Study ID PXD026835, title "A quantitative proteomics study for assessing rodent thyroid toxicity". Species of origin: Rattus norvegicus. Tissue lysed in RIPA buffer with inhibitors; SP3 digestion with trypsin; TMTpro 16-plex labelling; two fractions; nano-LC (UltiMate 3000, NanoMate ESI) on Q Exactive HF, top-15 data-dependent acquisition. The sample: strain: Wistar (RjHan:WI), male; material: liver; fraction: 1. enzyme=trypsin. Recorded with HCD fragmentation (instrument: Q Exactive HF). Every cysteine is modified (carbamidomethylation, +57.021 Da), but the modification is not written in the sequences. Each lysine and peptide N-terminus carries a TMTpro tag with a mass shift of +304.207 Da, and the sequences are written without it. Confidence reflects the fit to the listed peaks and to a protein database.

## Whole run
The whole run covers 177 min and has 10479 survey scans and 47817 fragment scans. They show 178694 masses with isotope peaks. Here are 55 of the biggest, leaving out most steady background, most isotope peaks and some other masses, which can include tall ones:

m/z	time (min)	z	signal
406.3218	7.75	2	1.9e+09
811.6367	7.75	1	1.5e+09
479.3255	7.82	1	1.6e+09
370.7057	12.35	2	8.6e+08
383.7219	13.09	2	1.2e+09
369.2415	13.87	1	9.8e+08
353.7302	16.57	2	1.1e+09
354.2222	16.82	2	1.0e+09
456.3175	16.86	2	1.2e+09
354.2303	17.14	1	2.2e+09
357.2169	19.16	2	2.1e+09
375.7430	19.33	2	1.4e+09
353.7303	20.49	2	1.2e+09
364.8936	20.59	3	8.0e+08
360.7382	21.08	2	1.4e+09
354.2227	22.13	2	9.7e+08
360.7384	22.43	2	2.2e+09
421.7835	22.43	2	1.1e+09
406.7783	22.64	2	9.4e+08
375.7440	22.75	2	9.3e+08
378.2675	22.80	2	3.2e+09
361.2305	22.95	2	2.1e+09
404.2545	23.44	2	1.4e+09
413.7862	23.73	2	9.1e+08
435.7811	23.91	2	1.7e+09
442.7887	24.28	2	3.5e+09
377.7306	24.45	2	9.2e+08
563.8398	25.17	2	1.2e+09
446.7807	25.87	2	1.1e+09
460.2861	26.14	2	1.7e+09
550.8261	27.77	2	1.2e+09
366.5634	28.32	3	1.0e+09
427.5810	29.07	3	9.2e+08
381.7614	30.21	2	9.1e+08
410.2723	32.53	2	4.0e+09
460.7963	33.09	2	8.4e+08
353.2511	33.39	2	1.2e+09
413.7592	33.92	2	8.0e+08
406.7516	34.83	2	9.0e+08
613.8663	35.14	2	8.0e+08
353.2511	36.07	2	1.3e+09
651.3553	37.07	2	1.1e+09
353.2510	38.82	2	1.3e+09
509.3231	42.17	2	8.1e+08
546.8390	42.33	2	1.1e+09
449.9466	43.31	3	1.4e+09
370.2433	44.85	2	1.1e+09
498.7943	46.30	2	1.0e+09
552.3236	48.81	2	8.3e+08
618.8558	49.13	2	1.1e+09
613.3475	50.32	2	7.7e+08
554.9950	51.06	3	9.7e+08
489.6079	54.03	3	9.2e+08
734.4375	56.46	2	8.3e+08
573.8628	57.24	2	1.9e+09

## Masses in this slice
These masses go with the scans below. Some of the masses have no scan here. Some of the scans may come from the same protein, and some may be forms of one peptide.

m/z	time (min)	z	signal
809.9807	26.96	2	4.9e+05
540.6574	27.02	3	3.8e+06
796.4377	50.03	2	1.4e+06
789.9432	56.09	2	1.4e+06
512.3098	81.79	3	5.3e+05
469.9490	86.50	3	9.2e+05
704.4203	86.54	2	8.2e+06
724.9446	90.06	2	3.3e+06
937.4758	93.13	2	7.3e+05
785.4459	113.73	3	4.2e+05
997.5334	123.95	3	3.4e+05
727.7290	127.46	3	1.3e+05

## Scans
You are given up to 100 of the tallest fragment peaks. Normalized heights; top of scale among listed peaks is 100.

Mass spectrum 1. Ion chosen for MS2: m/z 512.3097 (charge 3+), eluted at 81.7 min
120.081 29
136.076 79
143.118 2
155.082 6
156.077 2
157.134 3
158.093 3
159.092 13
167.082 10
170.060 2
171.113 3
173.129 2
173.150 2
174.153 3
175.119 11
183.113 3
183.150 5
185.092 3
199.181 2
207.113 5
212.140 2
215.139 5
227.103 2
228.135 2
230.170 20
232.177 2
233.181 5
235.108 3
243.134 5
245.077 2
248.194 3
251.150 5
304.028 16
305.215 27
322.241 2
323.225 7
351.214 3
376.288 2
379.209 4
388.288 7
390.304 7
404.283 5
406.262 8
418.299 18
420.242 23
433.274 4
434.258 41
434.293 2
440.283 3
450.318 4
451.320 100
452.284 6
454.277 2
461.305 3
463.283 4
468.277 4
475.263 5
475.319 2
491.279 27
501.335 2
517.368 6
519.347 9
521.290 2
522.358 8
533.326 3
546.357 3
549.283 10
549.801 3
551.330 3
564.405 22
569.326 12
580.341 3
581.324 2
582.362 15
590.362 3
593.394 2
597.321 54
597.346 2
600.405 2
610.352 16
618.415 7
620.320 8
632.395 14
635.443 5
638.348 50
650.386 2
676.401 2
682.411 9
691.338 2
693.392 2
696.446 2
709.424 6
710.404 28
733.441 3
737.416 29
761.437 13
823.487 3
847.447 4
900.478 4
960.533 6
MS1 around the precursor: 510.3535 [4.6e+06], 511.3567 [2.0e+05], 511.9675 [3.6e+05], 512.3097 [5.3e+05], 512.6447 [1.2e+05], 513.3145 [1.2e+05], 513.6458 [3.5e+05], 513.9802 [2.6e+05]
Ion assignments:
451.320 y1
564.405 y2
635.443 y3
420.242 b1
491.279 b2
638.348 b3
737.416 b4
900.478 b5
434.293 y1-NH3
618.415 y3-NH3
463.283 a2
610.352 a3
709.424 a4
207.113 YA-CO internal
235.108 YA internal
120.081 imm F
136.076 imm Y
305.215 whole tag
Assignment: DAFVYAIK
Confidence: 0.95
Probable second peptide in the scan: DEAVGALHLIQAAK, 4+, precursor 511.81. Ions: y2 522.358, b2 549.283, y3 593.394, b3 620.320, b6 847.447, b7 960.533

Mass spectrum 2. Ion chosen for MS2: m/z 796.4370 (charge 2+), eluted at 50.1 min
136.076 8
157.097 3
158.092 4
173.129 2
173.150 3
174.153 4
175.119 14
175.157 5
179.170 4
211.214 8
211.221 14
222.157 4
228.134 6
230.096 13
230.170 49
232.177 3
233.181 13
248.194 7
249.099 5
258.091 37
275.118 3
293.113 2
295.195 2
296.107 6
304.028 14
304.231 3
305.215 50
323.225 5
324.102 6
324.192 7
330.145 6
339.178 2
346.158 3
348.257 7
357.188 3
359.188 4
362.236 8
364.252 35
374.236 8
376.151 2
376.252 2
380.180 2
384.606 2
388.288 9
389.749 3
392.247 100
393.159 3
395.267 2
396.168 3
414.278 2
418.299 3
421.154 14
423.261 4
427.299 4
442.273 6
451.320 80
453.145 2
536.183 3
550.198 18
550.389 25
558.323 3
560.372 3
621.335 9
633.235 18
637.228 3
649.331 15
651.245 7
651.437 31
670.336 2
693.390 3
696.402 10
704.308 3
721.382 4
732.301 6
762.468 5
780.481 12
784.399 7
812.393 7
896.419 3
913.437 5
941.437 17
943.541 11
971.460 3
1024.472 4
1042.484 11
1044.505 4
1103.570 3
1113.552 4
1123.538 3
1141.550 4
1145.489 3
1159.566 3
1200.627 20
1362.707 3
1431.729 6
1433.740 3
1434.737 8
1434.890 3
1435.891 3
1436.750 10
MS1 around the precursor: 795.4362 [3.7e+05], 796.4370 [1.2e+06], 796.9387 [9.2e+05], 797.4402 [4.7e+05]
Ion assignments:
451.320 y1
550.389 y2
651.437 y3
780.481 y4
943.541 y5
1103.570 y6
1200.627 y7
392.247 b1
649.331 b3
812.393 b4
941.437 b5
1042.484 b6
1141.550 b7
762.468 y4-H2O
1024.472 b6-H2O
1123.538 b7-H2O
364.252 a1
621.335 a3
784.399 a4
913.437 a5
1113.552 a7
230.096 PC-CO internal
258.091 PC internal
293.113 YE internal
296.107 CY-CO internal
324.102 CY internal
421.154 PCY internal
453.145 CYE internal
550.198 PCYE internal
651.245 PCYET internal
136.076 imm Y
305.215 whole tag
Assignment: SPCYETVK
Confidence: 0.99

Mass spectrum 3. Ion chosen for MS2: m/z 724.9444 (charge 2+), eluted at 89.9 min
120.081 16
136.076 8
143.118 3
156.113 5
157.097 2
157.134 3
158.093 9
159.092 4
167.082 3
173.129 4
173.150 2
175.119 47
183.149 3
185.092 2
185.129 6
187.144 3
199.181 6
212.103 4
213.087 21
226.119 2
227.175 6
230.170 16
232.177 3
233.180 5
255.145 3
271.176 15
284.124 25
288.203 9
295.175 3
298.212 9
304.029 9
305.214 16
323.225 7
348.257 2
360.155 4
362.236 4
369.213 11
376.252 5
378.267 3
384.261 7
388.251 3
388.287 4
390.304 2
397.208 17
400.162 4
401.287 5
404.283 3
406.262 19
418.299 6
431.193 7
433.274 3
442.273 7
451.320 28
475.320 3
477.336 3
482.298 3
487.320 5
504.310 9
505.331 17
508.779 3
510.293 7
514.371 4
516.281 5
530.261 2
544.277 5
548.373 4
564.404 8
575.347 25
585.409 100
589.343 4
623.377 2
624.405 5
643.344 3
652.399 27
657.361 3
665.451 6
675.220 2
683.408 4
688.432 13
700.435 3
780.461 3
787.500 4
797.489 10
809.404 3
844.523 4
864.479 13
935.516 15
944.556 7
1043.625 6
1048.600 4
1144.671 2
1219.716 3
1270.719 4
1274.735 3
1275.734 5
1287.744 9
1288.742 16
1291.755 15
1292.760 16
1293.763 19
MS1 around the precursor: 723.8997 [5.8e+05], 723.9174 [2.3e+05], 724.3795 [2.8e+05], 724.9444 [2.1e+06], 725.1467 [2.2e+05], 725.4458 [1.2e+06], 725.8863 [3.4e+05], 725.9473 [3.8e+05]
Ion assignments:
175.119 y1
288.203 y2
401.287 y3
514.371 y4
585.409 y5
700.435 y6
797.489 y7
944.556 y8
1043.625 y9
406.262 b1
505.331 b2
652.399 b3
864.479 b5
935.516 b6
1048.600 b7
158.093 y1-NH3
271.176 y2-NH3
384.261 y3-NH3
683.408 y6-NH3
780.461 y7-NH3
487.320 b2-H2O
378.267 a1
477.336 a2
624.405 a3
157.134 AI-CO internal
185.092 PD-CO internal
185.129 AI internal
199.181 II-CO internal
213.087 PD internal
227.175 II internal
284.124 PDA internal
298.212 AII internal
360.155 FPD internal
397.208 PDAI internal
431.193 FPDA internal
510.293 PDAII internal
623.377 PDAIII internal
120.081 imm F
305.214 whole tag
Assignment: TVFPDAIIIR
Confidence: 0.99

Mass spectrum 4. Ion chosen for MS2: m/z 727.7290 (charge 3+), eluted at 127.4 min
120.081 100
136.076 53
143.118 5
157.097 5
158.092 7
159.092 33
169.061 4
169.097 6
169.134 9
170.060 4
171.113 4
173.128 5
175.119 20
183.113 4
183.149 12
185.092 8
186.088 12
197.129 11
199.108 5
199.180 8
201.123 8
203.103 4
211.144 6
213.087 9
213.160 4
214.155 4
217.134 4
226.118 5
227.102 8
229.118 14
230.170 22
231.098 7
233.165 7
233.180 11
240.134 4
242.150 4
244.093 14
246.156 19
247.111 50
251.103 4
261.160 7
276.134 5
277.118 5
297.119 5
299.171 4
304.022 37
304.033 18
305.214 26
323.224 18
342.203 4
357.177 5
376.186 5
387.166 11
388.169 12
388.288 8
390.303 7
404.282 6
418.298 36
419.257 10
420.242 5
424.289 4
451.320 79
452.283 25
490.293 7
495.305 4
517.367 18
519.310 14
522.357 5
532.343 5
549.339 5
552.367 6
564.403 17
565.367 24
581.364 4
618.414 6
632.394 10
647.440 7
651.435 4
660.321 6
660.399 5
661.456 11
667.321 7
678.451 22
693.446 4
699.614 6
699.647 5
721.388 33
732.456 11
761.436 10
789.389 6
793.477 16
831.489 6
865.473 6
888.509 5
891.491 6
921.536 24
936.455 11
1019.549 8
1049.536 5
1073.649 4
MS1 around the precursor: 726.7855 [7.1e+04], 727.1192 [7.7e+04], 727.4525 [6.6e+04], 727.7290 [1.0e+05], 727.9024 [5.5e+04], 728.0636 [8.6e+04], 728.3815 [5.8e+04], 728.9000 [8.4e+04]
Ion assignments:
175.119 y1
246.156 y2
789.389 y6
936.455 y7
1049.536 y8
418.298 b1
549.339 b2
721.388 b4
891.491 b6
1019.549 b7
158.092 y1-NH3
390.303 a1
299.171 LGQ internal
120.081 imm F
159.092 imm W
305.214 whole tag
Assignment: LMGDLGQLIFLEWDAR
Confidence: 0.99

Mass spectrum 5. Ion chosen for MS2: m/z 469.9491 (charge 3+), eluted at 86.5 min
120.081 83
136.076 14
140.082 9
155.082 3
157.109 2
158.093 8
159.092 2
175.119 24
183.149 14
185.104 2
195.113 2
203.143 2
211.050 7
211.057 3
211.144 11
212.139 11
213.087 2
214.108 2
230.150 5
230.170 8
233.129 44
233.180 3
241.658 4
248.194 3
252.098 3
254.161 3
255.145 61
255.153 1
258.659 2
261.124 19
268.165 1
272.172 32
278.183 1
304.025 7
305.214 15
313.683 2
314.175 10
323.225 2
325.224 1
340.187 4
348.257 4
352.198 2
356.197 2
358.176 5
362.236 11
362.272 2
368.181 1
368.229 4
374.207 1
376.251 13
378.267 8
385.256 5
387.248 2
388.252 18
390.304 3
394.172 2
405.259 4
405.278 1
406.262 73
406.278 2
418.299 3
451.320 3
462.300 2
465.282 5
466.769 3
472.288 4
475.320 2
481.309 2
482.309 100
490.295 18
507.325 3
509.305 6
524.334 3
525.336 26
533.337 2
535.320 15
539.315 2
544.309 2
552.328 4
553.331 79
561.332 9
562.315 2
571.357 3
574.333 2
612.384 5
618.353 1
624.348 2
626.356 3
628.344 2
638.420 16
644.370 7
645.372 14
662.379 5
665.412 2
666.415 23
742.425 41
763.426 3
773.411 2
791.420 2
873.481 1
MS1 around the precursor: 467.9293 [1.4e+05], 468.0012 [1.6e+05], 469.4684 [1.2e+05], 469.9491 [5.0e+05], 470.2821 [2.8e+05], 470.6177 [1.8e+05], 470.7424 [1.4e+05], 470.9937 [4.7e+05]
Ion assignments:
175.119 y1
272.172 y2
385.256 y3
482.309 y4
241.658 y4++
645.372 y5
742.425 y6
406.262 b1
553.331 b2
666.415 b3
157.109 y1-H2O
158.093 y1-NH3
254.161 y2-H2O
255.145 y2-NH3
368.229 y3-NH3
465.282 y4-NH3
628.344 y5-NH3
535.320 b2-H2O
378.267 a1
525.336 a2
638.420 a3
183.149 IP-CO internal
211.144 IP internal
233.129 PY-CO internal
261.124 PY internal
358.176 PYP internal
374.207 IPY internal
120.081 imm F
136.076 imm Y
305.214 whole tag
Assignment: TFIPYPLPR
Confidence: 0.99

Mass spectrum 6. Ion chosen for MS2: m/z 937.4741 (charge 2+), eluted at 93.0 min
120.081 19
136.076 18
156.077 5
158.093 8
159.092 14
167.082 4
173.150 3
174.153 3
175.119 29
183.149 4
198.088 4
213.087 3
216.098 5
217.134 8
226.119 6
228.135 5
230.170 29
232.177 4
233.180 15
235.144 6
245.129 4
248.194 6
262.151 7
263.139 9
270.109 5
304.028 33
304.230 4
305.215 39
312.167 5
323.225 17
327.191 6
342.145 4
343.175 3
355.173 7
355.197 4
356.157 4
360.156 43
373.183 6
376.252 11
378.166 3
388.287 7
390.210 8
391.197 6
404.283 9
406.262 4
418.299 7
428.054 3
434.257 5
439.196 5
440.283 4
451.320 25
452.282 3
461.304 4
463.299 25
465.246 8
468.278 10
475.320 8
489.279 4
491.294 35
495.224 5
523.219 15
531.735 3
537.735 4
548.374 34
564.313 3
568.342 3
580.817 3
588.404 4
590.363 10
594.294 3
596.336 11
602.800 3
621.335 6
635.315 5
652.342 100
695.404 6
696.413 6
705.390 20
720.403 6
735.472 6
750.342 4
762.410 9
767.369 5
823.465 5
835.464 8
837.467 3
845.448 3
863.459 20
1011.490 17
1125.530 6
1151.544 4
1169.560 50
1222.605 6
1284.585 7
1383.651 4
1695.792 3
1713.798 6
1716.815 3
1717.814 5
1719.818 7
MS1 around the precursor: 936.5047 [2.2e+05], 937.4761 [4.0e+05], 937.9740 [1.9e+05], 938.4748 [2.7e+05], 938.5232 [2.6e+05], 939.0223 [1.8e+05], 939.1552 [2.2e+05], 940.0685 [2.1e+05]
Ion assignments:
175.119 y1
262.151 y2
390.210 y3
489.279 y4
652.342 y5
767.369 y6
1011.490 y8
1169.560 y10
1284.585 y11
1383.651 y12
491.294 b1
590.363 b2
705.390 b3
762.410 b4
863.459 b5
1222.605 b8
158.093 y1-NH3
373.183 y3-NH3
635.315 y5-NH3
750.342 y6-NH3
1151.544 y10-H2O
845.448 b5-H2O
463.299 a1
835.464 a5
198.088 QS-H2O internal
216.098 QS internal
217.134 PF-CO internal
228.135 VQ internal
235.144 YV-CO internal
245.129 PF internal
263.139 YV internal
360.156 PFD internal
378.166 DYV internal
391.197 YVQ internal
523.219 PFDY internal
120.081 imm F
136.076 imm Y
159.092 imm W
305.215 whole tag
Assignment: WVDGTPFDYVQSR
Confidence: 0.99

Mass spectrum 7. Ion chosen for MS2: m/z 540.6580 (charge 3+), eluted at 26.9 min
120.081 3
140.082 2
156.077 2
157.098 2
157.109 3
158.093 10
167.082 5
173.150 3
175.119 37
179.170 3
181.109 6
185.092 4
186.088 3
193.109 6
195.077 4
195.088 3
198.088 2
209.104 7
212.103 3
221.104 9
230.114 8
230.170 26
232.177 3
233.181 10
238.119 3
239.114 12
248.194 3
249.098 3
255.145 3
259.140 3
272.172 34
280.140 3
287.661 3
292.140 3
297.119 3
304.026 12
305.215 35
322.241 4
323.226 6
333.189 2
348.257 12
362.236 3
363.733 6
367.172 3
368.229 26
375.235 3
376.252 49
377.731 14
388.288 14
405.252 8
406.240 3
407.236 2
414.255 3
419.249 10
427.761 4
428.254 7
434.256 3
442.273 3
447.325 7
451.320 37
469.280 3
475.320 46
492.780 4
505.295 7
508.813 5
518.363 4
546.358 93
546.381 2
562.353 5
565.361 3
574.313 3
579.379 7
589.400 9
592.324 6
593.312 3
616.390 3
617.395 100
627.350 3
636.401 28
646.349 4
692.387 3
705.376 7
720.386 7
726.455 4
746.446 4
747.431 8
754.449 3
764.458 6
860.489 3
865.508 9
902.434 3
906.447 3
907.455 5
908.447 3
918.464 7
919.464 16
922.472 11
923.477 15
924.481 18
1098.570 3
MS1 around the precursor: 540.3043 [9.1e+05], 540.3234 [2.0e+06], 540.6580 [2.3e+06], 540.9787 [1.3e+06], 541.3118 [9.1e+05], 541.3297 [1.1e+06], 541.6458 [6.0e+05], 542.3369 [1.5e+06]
Ion assignments:
451.320 y1
579.379 y2
636.401 y3
764.458 y4
865.508 y5
376.252 b1
475.320 b2
546.358 b3
617.395 b4
754.449 b5
377.731 b5++
428.254 b6++
562.353 y2-NH3
746.446 y4-H2O
747.431 y4-NH3
492.780 y6-H2O++
419.249 b6-H2O++
348.257 a1
447.325 a2
518.363 a3
589.400 a4
726.455 a5
158.093 QG-CO internal
181.109 AH-CO internal
186.088 QG internal
209.104 AH internal
212.103 TQ-H2O internal
221.104 HT-H2O internal
230.114 TQ internal
239.114 HT internal
280.140 AAH internal
367.172 HTQ internal
305.215 whole tag
Assignment: AVAAHTQGQK isolated at M+1
Confidence: 0.99

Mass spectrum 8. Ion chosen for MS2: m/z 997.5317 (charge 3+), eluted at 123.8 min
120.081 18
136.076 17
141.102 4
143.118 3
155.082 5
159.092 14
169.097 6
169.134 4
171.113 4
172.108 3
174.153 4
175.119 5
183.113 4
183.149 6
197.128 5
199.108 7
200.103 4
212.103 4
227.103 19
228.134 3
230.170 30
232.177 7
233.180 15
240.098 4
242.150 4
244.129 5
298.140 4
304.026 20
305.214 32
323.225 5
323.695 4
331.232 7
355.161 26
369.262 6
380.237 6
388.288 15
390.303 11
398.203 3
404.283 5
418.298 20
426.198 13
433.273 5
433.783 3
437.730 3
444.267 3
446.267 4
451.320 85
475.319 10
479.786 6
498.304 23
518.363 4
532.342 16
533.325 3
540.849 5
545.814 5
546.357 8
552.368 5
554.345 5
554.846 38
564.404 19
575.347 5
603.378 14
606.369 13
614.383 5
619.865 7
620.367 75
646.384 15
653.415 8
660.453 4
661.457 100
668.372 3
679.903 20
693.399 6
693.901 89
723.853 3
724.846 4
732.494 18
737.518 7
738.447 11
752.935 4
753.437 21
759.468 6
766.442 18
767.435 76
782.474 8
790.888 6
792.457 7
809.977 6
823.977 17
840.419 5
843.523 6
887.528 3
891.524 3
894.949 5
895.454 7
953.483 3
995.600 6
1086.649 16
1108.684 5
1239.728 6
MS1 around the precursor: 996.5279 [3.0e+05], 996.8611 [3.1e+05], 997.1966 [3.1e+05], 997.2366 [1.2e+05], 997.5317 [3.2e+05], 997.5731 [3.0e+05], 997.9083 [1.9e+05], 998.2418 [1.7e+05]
Ion assignments: none made
Assignment: none found

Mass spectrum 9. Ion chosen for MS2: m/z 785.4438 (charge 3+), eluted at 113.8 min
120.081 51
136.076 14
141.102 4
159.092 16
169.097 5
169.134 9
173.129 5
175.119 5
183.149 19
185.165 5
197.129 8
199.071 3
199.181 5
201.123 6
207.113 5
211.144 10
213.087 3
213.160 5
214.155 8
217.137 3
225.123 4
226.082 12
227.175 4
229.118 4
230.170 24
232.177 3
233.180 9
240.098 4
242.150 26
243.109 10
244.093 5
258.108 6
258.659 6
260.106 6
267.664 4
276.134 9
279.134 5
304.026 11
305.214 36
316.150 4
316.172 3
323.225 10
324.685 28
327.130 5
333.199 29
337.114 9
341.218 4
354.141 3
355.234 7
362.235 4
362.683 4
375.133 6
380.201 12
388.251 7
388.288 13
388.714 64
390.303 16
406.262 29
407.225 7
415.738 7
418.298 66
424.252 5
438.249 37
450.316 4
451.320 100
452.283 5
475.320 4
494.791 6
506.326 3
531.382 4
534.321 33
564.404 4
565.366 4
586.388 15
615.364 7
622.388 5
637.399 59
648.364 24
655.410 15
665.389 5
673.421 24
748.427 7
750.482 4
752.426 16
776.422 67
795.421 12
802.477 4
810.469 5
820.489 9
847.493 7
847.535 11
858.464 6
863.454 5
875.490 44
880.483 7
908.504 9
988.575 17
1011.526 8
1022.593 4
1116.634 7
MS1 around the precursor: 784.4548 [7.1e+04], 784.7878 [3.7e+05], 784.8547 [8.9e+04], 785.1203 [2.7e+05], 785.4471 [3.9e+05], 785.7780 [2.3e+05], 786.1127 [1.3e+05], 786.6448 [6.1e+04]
Ion assignments:
451.320 y1
637.399 y2
752.426 y3
880.483 y4
1011.526 y5
406.262 b1
534.321 b2
648.364 b3
776.422 b4
875.490 b5
988.575 b6
1116.634 b7
863.454 y4-NH3
858.464 b5-NH3
506.326 a2
748.427 a4
847.493 a5
341.218 QVL internal
355.234 LQL internal
375.133 MQD internal
159.092 imm W
305.214 whole tag
Assignment: TQNQVLQLIMQDWK isolated at M+1
Confidence: 0.99

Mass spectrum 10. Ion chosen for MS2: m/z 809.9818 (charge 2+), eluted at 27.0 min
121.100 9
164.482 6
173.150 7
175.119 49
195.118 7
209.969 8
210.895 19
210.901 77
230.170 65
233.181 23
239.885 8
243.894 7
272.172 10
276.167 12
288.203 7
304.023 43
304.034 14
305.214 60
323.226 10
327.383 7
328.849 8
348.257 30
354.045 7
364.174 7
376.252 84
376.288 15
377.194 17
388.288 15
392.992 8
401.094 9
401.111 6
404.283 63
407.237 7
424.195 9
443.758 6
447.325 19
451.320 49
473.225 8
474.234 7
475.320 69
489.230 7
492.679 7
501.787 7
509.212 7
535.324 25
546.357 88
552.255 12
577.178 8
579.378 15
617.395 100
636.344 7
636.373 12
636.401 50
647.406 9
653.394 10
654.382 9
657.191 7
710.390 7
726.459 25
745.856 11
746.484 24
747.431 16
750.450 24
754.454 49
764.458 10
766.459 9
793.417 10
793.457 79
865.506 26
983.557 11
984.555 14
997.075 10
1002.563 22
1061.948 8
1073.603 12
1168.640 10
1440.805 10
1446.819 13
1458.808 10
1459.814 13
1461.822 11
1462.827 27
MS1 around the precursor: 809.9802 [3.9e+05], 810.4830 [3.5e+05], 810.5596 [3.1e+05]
Ion assignments:
451.320 y1
579.378 y2
636.401 y3
764.458 y4
865.506 y5
1002.563 y6
501.787 y6++
1073.603 y7
376.252 b1
475.320 b2
546.357 b3
617.395 b4
754.454 b5
983.557 b7
1168.640 b9
747.431 y4-NH3
984.555 y6-H2O
348.257 a1
447.325 a2
726.459 a5
424.195 HTQG internal
305.214 whole tag
Assignment: AVAAHTQGQK
Confidence: 0.99

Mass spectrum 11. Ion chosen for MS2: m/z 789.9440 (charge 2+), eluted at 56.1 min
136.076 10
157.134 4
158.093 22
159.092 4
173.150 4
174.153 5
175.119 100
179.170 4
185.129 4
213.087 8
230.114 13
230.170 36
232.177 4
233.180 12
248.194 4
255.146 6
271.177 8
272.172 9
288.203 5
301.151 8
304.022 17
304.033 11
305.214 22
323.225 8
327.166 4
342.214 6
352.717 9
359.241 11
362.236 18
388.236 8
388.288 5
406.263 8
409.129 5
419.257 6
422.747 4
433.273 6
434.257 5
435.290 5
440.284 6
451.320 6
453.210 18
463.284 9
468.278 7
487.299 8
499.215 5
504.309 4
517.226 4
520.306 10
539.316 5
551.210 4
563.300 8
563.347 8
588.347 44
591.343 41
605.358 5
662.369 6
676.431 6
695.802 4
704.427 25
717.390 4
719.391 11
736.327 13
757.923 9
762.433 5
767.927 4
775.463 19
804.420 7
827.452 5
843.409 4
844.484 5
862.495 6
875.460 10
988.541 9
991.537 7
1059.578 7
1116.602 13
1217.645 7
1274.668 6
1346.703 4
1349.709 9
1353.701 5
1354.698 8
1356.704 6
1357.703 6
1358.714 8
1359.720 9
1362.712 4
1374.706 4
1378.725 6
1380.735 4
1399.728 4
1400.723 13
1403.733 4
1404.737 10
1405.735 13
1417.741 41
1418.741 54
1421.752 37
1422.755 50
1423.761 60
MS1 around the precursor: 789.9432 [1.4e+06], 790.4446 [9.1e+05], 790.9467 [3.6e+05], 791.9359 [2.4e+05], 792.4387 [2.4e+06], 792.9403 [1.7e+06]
Ion assignments:
175.119 y1
288.203 y2
359.241 y3
487.299 y4
588.347 y5
717.390 y6
804.420 y7
875.460 y8
988.541 y9
1059.578 y10
1116.602 y11
1217.645 y12
362.236 b1
463.284 b2
520.306 b3
591.343 b4
704.427 b5
775.463 b6
862.495 b7
991.537 b8
158.093 y1-NH3
271.177 y2-NH3
342.214 y3-NH3
844.484 b7-H2O
435.290 a2
563.347 a4
676.431 a5
230.114 TGA internal
301.151 TQA internal
305.214 whole tag
Assignment: GTGALASETQALR
Confidence: 0.99

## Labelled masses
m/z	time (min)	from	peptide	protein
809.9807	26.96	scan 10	AVAAHTQGQK	Clec4f
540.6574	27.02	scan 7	AVAAHTQGQK isolated at M+1	Clec4f
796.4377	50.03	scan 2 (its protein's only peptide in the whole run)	SPCYETVK	Tspan4 (rests on one peptide)
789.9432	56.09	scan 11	GTGALASETQALR	Clec4f
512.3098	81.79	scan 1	DAFVYAIK	Tm9sf3
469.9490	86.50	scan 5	TFIPYPLPR	Ndufa9
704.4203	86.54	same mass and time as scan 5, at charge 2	TFIPYPLPR	Ndufa9
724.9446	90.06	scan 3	TVFPDAIIIR	Ndufa9
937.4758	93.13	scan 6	WVDGTPFDYVQSR	Clec4f
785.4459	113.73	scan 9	TQNQVLQLIMQDWK isolated at M+1	Clec4f
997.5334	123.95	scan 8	not assigned	-
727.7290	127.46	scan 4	LMGDLGQLIFLEWDAR	Ndufa9

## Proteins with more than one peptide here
- Scans 3, 4 and 5: 3 peptides of NADH dehydrogenase [ubiquinone] 1 alpha subcomplex subunit 9, mitochondrial (Ndufa9, Q5BK63). These scans cover residues 96-111, 193-202 and 287-295 of its 377 residues.
- Scans 6, 7, 9, 10 and 11: 4 peptides of C-type lectin domain family 4 member F (Clec4f, P10716). These scans cover residues 160-172, 394-417 and 483-495 of its 550 residues.